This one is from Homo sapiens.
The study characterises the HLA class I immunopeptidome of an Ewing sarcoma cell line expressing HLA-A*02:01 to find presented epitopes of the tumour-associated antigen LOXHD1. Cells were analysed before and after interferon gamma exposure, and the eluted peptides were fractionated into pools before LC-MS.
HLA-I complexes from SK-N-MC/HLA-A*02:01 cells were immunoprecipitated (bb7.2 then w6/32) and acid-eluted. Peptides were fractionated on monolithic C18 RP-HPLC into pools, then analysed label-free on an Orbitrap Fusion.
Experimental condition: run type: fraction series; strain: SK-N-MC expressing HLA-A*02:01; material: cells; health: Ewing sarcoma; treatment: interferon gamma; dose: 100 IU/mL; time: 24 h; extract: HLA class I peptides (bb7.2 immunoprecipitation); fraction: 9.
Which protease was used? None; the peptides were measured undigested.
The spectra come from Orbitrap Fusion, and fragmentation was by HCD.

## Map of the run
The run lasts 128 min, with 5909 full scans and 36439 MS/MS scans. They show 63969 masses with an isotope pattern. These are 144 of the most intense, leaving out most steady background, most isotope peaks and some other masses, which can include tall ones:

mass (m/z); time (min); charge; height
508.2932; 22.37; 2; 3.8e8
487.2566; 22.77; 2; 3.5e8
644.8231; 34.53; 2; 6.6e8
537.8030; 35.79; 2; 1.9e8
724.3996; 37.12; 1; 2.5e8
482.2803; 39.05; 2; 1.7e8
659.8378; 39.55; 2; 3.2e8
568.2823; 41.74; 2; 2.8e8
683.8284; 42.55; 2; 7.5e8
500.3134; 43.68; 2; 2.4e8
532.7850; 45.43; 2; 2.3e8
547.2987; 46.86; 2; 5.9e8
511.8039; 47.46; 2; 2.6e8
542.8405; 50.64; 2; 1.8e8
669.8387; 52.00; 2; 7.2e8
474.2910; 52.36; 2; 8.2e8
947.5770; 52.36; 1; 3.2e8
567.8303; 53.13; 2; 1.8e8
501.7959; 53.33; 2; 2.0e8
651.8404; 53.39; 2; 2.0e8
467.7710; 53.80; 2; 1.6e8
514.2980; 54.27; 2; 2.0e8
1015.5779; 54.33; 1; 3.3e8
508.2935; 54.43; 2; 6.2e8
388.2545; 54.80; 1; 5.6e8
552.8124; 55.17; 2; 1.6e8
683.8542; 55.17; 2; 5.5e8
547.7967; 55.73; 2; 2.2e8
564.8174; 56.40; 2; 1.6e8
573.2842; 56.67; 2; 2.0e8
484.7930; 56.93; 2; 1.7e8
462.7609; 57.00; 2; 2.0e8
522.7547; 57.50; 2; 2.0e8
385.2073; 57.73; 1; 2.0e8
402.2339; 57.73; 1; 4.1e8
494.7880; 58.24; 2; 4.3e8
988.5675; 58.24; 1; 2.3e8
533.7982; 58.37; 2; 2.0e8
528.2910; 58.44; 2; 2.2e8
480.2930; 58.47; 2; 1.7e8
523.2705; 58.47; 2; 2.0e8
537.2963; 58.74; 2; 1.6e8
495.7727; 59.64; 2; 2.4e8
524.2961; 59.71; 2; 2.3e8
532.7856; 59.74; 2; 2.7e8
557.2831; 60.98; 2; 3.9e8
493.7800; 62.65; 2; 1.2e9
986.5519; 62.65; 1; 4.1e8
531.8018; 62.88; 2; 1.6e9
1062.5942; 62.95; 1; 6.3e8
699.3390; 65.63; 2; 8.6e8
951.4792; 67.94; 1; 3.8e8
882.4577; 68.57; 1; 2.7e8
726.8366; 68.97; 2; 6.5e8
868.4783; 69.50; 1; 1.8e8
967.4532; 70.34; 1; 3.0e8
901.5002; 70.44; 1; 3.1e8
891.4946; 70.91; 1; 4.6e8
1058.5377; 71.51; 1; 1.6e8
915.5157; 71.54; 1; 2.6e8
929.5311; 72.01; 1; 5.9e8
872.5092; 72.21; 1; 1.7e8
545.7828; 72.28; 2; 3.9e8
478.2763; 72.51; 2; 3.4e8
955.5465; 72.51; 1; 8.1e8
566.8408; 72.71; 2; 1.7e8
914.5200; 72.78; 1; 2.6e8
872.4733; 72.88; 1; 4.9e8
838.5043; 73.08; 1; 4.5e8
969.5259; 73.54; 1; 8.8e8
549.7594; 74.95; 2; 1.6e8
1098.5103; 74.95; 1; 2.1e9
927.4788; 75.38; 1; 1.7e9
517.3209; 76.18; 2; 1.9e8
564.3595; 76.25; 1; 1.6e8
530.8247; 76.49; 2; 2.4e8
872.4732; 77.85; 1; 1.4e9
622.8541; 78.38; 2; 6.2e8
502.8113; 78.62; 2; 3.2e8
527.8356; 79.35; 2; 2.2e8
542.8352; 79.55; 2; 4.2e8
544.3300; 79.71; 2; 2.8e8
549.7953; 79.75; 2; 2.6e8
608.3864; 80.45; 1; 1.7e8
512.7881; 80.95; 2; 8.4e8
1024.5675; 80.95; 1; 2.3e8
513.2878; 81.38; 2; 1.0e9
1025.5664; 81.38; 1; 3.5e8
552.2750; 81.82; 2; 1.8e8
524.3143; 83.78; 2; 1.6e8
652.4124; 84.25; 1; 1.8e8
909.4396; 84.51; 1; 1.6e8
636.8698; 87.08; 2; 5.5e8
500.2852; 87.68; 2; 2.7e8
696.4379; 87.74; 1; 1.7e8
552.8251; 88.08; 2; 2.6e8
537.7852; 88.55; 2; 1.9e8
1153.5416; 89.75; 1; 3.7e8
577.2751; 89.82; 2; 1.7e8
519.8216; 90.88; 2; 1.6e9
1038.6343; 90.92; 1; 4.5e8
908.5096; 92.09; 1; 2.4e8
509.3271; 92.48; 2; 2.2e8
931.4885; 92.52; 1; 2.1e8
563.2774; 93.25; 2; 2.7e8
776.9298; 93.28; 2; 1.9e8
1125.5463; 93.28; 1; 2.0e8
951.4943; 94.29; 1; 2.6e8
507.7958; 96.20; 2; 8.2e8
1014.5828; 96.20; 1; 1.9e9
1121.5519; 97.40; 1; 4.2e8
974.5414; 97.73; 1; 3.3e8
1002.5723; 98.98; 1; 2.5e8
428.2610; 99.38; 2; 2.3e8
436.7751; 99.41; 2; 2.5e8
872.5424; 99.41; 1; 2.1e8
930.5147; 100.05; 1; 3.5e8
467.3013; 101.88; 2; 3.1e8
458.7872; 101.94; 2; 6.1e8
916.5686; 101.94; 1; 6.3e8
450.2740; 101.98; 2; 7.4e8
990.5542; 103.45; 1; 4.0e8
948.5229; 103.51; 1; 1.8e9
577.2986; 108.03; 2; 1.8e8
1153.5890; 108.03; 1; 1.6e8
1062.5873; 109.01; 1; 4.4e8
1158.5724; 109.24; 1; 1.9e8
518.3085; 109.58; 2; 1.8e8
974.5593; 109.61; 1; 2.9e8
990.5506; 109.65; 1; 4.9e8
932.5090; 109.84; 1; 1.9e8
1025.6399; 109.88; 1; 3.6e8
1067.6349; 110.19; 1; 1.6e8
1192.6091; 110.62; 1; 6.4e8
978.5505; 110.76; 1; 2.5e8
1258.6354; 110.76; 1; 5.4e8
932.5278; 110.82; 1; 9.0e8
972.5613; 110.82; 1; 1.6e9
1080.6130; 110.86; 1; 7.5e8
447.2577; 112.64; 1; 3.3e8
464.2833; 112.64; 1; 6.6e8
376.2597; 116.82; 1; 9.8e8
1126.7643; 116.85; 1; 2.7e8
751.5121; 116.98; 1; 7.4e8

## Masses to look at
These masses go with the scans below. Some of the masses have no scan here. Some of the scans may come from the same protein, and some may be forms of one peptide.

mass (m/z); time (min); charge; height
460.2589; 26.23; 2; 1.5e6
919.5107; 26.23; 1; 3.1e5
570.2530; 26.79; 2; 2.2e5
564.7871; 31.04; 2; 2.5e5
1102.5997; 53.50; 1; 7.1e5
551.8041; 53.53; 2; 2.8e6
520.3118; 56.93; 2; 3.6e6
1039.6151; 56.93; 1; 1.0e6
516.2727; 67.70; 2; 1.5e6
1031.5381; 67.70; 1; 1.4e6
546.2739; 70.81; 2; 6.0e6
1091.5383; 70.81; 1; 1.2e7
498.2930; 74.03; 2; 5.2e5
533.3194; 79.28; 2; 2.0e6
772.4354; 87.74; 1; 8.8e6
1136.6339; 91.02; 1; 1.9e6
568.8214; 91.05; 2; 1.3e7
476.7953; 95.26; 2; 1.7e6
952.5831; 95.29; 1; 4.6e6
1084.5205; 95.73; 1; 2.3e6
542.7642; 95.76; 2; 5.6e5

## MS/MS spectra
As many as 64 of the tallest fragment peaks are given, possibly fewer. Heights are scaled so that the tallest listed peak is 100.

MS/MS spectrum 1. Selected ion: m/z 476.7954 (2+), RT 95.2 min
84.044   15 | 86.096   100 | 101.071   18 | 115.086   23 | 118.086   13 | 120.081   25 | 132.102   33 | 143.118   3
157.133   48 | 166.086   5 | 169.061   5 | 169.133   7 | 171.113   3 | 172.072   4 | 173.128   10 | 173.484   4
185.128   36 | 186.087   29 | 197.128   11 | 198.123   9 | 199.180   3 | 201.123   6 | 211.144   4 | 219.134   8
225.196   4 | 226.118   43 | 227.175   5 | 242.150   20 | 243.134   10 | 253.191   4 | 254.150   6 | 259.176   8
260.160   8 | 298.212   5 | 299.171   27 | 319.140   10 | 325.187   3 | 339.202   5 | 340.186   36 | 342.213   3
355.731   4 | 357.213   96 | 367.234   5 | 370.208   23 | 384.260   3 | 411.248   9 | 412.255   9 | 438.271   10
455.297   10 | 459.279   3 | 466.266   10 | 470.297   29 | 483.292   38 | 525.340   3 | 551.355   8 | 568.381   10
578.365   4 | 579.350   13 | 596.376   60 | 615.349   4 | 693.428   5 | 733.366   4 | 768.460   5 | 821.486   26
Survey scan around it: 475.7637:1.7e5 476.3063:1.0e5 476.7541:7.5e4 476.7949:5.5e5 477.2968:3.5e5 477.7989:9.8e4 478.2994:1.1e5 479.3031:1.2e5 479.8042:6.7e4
Assignment: ALGQILPQL - very high, 99%
Protein: Phosphatidate phosphatase LPIN2 (LPIN2, Q92539)
Peak assignments: 84.04 = Q-17 immonium, 86.10 = L/I immonium, 101.07 = Q immonium, 132.10 = y1, 143.12 = internal LG-28, 157.13 = a2, 171.11 = internal LG, 185.13 = b2, 186.09 = internal GQ, 198.12 = internal PQ-28, 199.18 = internal IL-28, 211.14 = internal LP, 226.12 = internal PQ, 227.18 = internal IL, 242.15 = b3, 243.13 = y2-17, 260.16 = y2, 299.17 = internal LGQ, 339.20 = y3-18, 340.19 = y3-17, 342.21 = a4, 357.21 = y3, 370.21 = b4, 412.26 = internal LGQI, 455.30 = a5, 466.27 = b5-17, 470.30 = y4, 483.29 = b5, 568.38 = a6, 578.37 = b6-18, 579.35 = b6-17, 596.38 = b6, 693.43 = b7, 768.46 = y7, 821.49 = b8

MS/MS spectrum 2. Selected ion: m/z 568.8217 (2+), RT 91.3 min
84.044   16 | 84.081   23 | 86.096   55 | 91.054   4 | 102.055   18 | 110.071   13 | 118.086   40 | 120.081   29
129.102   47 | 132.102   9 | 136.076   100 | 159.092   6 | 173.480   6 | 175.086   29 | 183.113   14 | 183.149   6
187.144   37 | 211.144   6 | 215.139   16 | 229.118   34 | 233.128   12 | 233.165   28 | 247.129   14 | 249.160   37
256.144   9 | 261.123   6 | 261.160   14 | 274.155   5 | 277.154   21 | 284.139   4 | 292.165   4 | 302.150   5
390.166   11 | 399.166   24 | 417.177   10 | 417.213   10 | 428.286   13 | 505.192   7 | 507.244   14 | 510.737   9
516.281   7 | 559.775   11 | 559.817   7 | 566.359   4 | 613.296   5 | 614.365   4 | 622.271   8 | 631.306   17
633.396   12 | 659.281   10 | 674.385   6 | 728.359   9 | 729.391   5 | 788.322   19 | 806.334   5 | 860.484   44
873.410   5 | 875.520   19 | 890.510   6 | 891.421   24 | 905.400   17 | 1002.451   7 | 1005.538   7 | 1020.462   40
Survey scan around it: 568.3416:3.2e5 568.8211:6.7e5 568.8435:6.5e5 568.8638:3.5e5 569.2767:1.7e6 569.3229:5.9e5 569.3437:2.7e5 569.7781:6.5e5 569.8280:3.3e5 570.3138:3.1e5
Assignment: YLSVKIWDL - very high, 99%
Protein: Serine/threonine-protein phosphatase 2A 55 kDa regulatory subunit B alpha isoform (PPP2R2A, P63151)
Peak assignments: 84.08 = K-17 immonium, 86.10 = L/I immonium, 132.10 = y1, 136.08 = Y immonium, 159.09 = W immonium, 229.12 = y2-18, 247.13 = y2, 249.16 = a2, 277.15 = b2, 428.29 = internal LSVK, 559.82 = prec-18^2, 674.39 = y5, 860.48 = y7, 890.51 = b7, 1005.54 = b8

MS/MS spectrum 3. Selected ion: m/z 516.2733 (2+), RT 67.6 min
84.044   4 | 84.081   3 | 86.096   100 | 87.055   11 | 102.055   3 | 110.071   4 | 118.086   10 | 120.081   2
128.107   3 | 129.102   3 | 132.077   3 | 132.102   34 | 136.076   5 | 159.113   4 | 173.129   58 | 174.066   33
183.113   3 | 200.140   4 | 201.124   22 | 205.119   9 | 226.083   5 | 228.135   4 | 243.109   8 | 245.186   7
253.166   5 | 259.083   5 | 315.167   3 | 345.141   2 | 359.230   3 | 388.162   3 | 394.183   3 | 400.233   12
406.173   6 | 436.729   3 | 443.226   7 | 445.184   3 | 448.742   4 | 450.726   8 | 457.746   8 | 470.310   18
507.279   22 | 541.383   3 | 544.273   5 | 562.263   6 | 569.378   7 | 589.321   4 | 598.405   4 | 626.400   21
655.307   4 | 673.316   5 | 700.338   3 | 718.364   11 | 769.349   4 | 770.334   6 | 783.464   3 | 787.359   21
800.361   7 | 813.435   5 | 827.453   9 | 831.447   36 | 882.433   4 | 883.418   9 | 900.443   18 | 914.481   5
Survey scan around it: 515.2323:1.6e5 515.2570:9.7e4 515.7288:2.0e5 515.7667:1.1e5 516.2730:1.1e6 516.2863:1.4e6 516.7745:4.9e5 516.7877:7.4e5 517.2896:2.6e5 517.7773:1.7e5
Assignment: SLNQTENLL - very high, 99%
Protein: WD repeat-containing protein 53 (WDR53, Q7Z5U6)
Peak assignments: 84.04 = E-18 immonium, 86.10 = L/I immonium, 87.06 = N immonium, 102.06 = E immonium, 132.10 = y1, 173.13 = a2, 183.11 = b2-18, 200.14 = internal LN-28, 201.12 = b2, 228.14 = internal LN, 243.11 = internal NQ, 245.19 = y2, 315.17 = b3, 345.14 = internal TEN, 359.23 = y3, 443.23 = b4, 544.27 = b5, 589.32 = y5, 655.31 = b6-18, 673.32 = b6, 769.35 = b7-18, 770.33 = b7-17, 787.36 = b7, 882.43 = b8-18, 883.42 = b8-17, 900.44 = b8

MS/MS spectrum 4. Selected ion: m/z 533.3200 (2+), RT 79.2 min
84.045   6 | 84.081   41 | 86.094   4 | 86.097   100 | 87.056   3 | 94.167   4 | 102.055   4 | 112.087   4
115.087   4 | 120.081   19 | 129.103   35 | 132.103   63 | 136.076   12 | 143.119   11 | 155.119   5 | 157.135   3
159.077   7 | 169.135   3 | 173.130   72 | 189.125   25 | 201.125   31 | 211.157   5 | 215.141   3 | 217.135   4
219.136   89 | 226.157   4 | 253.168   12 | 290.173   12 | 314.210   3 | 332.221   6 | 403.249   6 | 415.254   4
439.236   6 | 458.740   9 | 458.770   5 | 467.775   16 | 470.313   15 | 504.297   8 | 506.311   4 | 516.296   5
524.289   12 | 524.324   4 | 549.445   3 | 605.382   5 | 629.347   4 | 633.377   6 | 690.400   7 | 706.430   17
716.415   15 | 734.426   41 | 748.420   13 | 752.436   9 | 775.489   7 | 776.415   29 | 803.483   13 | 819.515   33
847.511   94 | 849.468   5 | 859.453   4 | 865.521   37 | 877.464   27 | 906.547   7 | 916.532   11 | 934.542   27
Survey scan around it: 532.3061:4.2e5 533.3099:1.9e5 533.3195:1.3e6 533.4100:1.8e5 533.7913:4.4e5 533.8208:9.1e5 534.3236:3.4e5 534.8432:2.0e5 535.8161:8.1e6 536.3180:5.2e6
Assignment: SILRYTISL - very high, 99%
Protein: Stearoyl-CoA desaturase 5 (SCD5, Q86SK9)
Peak assignments: 86.10 = L/I immonium, 112.09 = R-17 immonium, 132.10 = y1, 136.08 = Y immonium, 173.13 = a2, 201.13 = b2, 215.14 = internal TI, 219.14 = y2, 314.21 = b3, 332.22 = y3, 415.25 = y4-18, 458.77 = b8-18^2, 467.78 = b8^2, 470.31 = b4, 605.38 = a5, 633.38 = b5, 706.43 = a6, 716.42 = b6-18, 734.43 = b6, 752.44 = y6, 819.52 = a7, 847.51 = b7, 865.52 = y7, 906.55 = a8, 916.53 = b8-18, 934.54 = b8

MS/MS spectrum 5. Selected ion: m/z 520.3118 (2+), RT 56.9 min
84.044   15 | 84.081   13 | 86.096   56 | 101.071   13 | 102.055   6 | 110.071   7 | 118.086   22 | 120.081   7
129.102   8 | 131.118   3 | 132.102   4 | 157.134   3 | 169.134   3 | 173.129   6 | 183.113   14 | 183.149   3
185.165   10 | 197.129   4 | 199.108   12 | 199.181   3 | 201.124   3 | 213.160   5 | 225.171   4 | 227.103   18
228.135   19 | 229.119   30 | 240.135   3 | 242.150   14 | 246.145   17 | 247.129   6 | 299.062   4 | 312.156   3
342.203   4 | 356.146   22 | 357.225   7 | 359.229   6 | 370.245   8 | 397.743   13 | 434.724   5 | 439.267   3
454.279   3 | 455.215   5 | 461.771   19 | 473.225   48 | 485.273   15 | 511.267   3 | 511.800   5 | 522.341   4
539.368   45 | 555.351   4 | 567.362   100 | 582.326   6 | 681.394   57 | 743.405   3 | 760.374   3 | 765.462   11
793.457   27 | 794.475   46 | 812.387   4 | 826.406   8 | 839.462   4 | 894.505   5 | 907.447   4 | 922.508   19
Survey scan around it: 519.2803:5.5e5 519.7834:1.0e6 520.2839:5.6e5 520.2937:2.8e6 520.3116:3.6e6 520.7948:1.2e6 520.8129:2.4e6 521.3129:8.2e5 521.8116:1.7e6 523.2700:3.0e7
Assignment: KQIDPVLQV - very high, 99%
Protein: Tyrosine-protein kinase JAK2 (JAK2, O60674)
Peak assignments: 84.04 = Q-17 immonium, 84.08 = K-17 immonium, 86.10 = L/I immonium, 101.07 = Q immonium, 118.09 = y1, 228.14 = y2-18, 229.12 = y2-17, 240.14 = b2-17, 246.15 = y2, 312.16 = internal DPV, 342.20 = y3-17, 359.23 = y3, 370.25 = b3, 397.74 = b7^2, 461.77 = b8^2, 485.27 = b4, 511.80 = prec-17^2, 555.35 = y5, 582.33 = b5, 681.39 = b6, 794.48 = b7
Probable second peptide in the scan: RLSPIPEEV, charge 2, m/z 520.29; its peaks: 247.13 = y2, 357.23 = b3, 454.28 = b4, 473.23 = y4, 567.36 = b5, 793.46 = b7

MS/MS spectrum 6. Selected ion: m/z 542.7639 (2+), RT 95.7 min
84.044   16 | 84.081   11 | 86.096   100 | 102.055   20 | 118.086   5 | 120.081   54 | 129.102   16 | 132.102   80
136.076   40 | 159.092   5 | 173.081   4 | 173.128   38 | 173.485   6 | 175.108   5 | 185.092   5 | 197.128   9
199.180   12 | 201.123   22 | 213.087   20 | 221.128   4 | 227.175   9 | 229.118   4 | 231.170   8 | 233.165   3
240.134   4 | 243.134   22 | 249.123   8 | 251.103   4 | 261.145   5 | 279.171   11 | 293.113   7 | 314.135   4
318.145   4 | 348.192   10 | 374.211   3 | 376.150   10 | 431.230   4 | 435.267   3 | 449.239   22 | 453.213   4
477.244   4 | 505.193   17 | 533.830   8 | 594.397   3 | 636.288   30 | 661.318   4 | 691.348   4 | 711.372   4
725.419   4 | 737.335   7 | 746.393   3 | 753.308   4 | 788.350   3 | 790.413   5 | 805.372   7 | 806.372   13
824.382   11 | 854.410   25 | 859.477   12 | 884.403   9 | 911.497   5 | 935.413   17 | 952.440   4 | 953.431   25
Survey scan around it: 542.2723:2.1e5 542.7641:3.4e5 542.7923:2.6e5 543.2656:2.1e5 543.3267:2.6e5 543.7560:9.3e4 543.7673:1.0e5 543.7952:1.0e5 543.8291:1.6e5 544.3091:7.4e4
Assignment: SLFTPDYEL - very high, 99%
Protein: Tyrosine-protein kinase JAK2 (JAK2, O60674)
Peak assignments: 84.04 = E-18 immonium, 86.10 = L/I immonium, 102.06 = E immonium, 120.08 = F immonium, 132.10 = y1, 136.08 = Y immonium, 173.13 = a2, 185.09 = internal PD-28, 201.12 = b2, 213.09 = internal PD, 221.13 = internal FT-28, 243.13 = y2-18, 249.12 = internal FT, 261.15 = y2, 293.11 = internal YE, 314.14 = internal TPD, 348.19 = b3, 376.15 = internal PDY, 431.23 = b4-18, 449.24 = b4, 505.19 = internal PDYE, 636.29 = y5, 661.32 = b6, 737.34 = y6, 806.37 = b7-18, 824.38 = b7, 884.40 = y7, 935.41 = b8-18, 953.43 = b8

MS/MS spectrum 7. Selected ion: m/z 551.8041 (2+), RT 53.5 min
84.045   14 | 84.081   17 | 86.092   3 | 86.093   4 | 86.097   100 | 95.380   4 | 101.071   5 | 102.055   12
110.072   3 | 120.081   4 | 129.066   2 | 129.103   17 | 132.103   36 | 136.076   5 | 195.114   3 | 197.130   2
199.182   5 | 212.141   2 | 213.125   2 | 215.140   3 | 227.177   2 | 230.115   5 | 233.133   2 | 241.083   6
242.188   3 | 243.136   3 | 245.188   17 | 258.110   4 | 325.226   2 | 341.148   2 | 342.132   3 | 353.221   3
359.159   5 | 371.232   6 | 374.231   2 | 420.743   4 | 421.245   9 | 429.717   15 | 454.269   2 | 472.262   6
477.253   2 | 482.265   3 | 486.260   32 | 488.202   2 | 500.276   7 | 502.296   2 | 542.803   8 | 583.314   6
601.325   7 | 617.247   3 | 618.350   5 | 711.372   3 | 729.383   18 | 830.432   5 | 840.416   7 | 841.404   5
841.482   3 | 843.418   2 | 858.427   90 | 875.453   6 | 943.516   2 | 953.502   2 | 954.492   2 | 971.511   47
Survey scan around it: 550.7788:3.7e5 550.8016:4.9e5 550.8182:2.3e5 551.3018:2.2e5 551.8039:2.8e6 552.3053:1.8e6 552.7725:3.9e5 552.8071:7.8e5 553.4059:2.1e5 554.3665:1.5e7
Assignment: KLEETQELL - very high, 99%
Protein: Pleckstrin homology domain-containing family O member 1 (PLEKHO1, Q53GL0)
Peak assignments: 84.05 = E-18 immonium, 84.08 = K-17 immonium, 86.10 = L/I immonium, 101.07 = Q immonium, 102.06 = E immonium, 132.10 = y1, 215.14 = internal LE-28, 227.18 = y2-18, 230.12 = internal TQ, 242.19 = b2, 243.14 = internal LE, 245.19 = y2, 258.11 = internal QE, 341.15 = internal ETQ-18, 353.22 = b3-18, 359.16 = internal ETQ, 371.23 = b3, 374.23 = y3, 429.72 = b7^2, 477.25 = b8-18^2, 482.27 = b4-18, 486.26 = b8^2, 488.20 = internal EETQ, 500.28 = b4, 502.30 = y4, 542.80 = prec-18^2, 583.31 = b5-18, 601.33 = b5, 711.37 = b6-18, 729.38 = b6, 830.43 = a7, 840.42 = b7-18, 841.40 = b7-17, 843.42 = y7-18, 858.43 = b7, 943.52 = a8, 953.50 = b8-18, 954.49 = b8-17, 971.51 = b8

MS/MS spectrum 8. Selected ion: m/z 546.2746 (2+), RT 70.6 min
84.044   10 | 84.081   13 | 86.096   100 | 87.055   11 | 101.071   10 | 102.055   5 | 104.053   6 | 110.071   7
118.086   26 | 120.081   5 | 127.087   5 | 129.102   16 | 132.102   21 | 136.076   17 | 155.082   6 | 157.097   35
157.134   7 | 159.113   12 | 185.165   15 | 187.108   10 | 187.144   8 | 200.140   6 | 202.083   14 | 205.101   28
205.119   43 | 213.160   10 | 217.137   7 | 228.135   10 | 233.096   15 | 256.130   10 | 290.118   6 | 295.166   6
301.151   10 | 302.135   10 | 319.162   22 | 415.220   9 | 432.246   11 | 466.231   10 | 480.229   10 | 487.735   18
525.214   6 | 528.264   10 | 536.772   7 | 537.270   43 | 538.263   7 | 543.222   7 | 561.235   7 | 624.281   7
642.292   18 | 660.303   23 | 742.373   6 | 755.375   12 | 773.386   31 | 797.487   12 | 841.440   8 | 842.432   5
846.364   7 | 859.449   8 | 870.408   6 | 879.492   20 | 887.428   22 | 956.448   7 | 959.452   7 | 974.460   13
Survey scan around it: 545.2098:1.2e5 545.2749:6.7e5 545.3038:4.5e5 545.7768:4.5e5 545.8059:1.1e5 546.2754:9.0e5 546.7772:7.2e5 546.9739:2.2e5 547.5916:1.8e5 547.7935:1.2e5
Assignment: TMGPSSVINSV - very high, 99%
Protein: Transcription factor AP-4 (TFAP4, Q01664)
Peak assignments: 86.10 = L/I immonium, 87.06 = N immonium, 104.05 = M immonium, 118.09 = y1, 127.09 = internal GP-28, 155.08 = internal GP, 185.17 = internal VI-28, 187.11 = y2-18, 200.14 = internal IN-28, 202.08 = internal NS, 205.10 = a2, 205.12 = y2, 213.16 = internal VI, 228.14 = internal IN, 233.10 = b2, 290.12 = b3, 301.15 = y3-18, 302.14 = y3-17, 319.16 = y3, 415.22 = y4-17, 432.25 = y4, 537.27 = prec-18^2, 543.22 = b6-18, 561.24 = b6, 642.29 = b7-18, 660.30 = b7, 755.38 = b8-18, 773.39 = b8, 841.44 = y9-18, 842.43 = y9-17, 859.45 = y9, 870.41 = b9-17, 887.43 = b9, 956.45 = b10-18, 974.46 = b10

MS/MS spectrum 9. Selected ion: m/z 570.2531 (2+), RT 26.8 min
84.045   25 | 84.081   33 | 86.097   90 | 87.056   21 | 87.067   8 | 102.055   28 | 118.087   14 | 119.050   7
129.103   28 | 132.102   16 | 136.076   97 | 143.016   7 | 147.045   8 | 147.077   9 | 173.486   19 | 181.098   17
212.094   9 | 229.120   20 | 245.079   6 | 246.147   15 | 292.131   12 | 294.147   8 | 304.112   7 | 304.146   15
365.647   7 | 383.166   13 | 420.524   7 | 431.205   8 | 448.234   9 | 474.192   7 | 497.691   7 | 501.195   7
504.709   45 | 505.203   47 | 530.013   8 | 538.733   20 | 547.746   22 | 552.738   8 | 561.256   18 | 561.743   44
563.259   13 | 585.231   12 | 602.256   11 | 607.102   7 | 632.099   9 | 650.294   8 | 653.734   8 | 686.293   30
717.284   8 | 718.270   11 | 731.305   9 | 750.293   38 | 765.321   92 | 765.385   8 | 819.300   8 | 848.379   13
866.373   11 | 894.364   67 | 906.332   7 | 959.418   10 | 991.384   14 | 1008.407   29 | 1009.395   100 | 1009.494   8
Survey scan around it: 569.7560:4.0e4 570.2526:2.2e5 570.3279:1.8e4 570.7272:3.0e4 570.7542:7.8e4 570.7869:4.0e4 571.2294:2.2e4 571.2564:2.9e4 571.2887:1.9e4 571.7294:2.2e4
Assignment: YQRDSDENL - very high, 99%
Protein: Cell division cycle-associated protein 2 (CDCA2, Q69YH5)
Peak assignments: 84.05 = E-18 immonium, 86.10 = L/I immonium, 87.06 = N immonium, 102.06 = E immonium, 132.10 = y1, 136.08 = Y immonium, 229.12 = y2-17, 245.08 = internal DE, 246.15 = y2, 292.13 = b2, 383.17 = b6^2, 431.21 = b3-17, 448.23 = b3, 504.71 = b8^2, 561.26 = prec-18^2, 561.74 = prec-17^2, 563.26 = b4, 650.29 = b5, 765.32 = b6, 848.38 = y7, 866.37 = a7, 894.36 = b7, 959.42 = y8-17, 991.38 = b8-17, 1008.41 = b8

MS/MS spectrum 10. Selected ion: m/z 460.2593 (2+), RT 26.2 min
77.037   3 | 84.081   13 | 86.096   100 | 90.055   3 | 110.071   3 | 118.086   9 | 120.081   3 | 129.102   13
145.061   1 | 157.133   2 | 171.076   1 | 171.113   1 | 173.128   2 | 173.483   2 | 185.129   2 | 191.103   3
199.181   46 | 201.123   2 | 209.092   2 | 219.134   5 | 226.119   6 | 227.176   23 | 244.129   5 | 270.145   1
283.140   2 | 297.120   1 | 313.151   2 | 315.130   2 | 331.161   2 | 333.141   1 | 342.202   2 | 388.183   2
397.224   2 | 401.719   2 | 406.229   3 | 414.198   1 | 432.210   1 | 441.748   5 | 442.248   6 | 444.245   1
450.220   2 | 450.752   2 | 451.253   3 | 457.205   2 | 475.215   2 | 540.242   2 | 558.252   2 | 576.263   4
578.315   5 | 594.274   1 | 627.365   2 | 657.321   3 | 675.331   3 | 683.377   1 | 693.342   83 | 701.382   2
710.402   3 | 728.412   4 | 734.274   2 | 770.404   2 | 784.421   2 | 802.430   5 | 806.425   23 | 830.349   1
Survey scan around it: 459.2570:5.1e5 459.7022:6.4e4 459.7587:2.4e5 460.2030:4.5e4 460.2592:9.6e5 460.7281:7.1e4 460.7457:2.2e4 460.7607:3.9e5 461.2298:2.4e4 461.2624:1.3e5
Assignment: IIDKSGSTV - very high, 99%
Protein: AP-3 complex subunit mu-1 (AP3M1, Q9Y2T2)
Peak assignments: 84.08 = K-17 immonium, 86.10 = L/I immonium, 118.09 = y1, 145.06 = internal SG, 199.18 = a2, 201.12 = y2-18, 219.13 = y2, 227.18 = b2, 244.13 = internal DK, 313.15 = internal DKS-18, 331.16 = internal DKS, 333.14 = internal SGST, 342.20 = b3, 388.18 = internal DKSG, 401.72 = b8^2, 432.21 = y5-18, 444.25 = internal IDKS, 450.22 = y5, 451.25 = prec-18^2, 578.32 = y6, 675.33 = y7-18, 683.38 = b7-18, 693.34 = y7, 701.38 = b7, 784.42 = b8-18, 802.43 = b8, 806.43 = y8

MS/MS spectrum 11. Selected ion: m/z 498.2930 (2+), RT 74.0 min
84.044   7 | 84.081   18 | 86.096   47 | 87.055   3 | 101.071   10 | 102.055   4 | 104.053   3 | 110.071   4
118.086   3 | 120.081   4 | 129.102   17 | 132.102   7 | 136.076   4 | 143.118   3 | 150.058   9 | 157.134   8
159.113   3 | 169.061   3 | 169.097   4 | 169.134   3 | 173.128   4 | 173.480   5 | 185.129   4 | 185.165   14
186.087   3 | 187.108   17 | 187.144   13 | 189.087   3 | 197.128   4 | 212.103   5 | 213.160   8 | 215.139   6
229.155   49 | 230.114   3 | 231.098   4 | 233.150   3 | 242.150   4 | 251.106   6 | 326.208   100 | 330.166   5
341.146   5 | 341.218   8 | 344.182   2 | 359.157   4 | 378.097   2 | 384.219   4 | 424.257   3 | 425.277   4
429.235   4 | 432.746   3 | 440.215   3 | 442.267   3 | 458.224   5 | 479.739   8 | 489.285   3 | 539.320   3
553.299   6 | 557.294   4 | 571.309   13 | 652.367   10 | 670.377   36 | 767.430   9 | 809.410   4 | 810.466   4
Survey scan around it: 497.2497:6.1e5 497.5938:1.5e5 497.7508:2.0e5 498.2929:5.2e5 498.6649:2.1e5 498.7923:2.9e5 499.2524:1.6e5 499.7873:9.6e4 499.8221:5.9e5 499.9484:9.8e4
Assignment: VIQTEVPPL - very high, 99%
Protein: AP-3 complex subunit mu-1 (AP3M1, Q9Y2T2) (or a close relative)
Peak assignments: 84.04 = E-18 immonium, 86.10 = L/I immonium, 101.07 = Q immonium, 102.06 = E immonium, 132.10 = y1, 169.13 = internal VP-28, 185.17 = a2, 197.13 = internal VP, 212.10 = internal QT-18, 213.16 = b2, 229.16 = y2, 230.11 = internal QT, 231.10 = internal TE, 242.15 = internal IQ, 326.21 = y3, 330.17 = internal TEV, 341.15 = internal QTE-18, 341.22 = b3, 359.16 = internal QTE, 424.26 = b4-18, 425.28 = y4, 442.27 = b4, 458.22 = internal QTEV, 489.29 = prec-18^2, 553.30 = b5-18, 571.31 = b5, 652.37 = b6-18, 670.38 = b6, 767.43 = b7

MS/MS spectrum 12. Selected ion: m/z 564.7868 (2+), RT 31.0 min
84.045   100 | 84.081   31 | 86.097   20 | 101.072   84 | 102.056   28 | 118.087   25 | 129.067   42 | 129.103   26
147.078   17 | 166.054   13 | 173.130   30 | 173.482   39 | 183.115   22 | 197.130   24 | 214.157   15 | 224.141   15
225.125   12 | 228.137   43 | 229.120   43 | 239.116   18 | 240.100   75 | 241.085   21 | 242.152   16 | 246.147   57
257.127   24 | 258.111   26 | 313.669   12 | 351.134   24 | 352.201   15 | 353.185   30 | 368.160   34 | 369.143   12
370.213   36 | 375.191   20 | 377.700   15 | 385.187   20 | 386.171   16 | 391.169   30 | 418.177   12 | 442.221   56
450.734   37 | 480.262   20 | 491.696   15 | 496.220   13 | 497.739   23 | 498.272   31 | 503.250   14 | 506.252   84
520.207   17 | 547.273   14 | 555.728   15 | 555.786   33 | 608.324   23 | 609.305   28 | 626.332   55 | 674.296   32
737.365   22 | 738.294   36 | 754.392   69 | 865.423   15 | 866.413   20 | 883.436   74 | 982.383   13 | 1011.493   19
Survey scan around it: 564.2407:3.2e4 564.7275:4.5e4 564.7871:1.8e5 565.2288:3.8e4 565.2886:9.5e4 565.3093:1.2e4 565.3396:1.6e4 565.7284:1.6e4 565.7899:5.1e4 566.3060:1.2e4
Assignment: QLQQQQEQV - very high, 99%
Protein: Transcription factor AP-4 (TFAP4, Q01664)
Peak assignments: 84.05 = E-18 immonium, 86.10 = L/I immonium, 101.07 = a1, 102.06 = E immonium, 118.09 = y1, 214.16 = a2, 224.14 = b2-18, 225.13 = b2-17, 228.14 = y2-18, 229.12 = y2-17, 240.10 = internal QE-18, 242.15 = b2, 246.15 = y2, 257.13 = internal QQ, 258.11 = internal QE, 352.20 = b3-18, 353.19 = b3-17, 368.16 = internal QQE-18, 370.21 = b3, 375.19 = y3, 385.19 = internal QQQ, 386.17 = internal QQE, 480.26 = b4-18, 498.27 = b4, 503.25 = y4, 555.79 = prec-18^2, 608.32 = b5-18, 609.31 = b5-17, 626.33 = b5, 737.37 = b6-17, 754.39 = b6, 865.42 = b7-18, 866.41 = b7-17, 883.44 = b7, 1011.49 = b8

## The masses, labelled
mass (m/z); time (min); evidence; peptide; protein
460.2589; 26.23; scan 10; IIDKSGSTV; AP3M1
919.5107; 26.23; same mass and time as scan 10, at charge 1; IIDKSGSTV; AP3M1
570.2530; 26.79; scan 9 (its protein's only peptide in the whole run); YQRDSDENL; CDCA2 (rests on one peptide)
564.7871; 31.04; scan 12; QLQQQQEQV; TFAP4
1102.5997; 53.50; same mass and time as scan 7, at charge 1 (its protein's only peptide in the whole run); KLEETQELL; PLEKHO1 (rests on one peptide)
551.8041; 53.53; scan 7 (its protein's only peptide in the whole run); KLEETQELL; PLEKHO1 (rests on one peptide)
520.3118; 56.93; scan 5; KQIDPVLQV; JAK2
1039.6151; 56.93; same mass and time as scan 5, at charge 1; KQIDPVLQV; JAK2
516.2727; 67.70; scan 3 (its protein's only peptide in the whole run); SLNQTENLL; WDR53 (rests on one peptide)
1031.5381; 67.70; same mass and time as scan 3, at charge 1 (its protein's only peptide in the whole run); SLNQTENLL; WDR53 (rests on one peptide)
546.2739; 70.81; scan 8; TMGPSSVINSV; TFAP4
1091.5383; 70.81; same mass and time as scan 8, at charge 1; TMGPSSVINSV; TFAP4
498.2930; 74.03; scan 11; VIQTEVPPL; AP3M1 (or a close relative)
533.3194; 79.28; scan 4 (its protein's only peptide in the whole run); SILRYTISL; SCD5 (rests on one peptide)
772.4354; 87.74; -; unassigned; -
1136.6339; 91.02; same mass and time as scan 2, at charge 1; YLSVKIWDL; PPP2R2A
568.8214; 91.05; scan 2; YLSVKIWDL; PPP2R2A
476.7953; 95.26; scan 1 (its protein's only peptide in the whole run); ALGQILPQL; LPIN2 (rests on one peptide)
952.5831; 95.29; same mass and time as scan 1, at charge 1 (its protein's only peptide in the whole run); ALGQILPQL; LPIN2 (rests on one peptide)
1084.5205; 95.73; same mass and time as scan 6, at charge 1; SLFTPDYEL; JAK2
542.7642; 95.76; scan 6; SLFTPDYEL; JAK2

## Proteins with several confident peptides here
- Scans 5 and 6: 2 peptides of Tyrosine-protein kinase JAK2 (JAK2, O60674). These scans cover residues 33-41 and 807-815 of its 1132 residues.
- Scans 8 and 12: 2 peptides of Transcription factor AP-4 (TFAP4, Q01664). These scans cover residues 196-204 and 252-262 of its 338 residues.
- Scans 10 and 11: 2 peptides of AP-3 complex subunit mu-1 (AP3M1, Q9Y2T2). These scans cover residues 69-77 and 190-198 of its 418 residues. 1 of the peptides could also come from a close relative.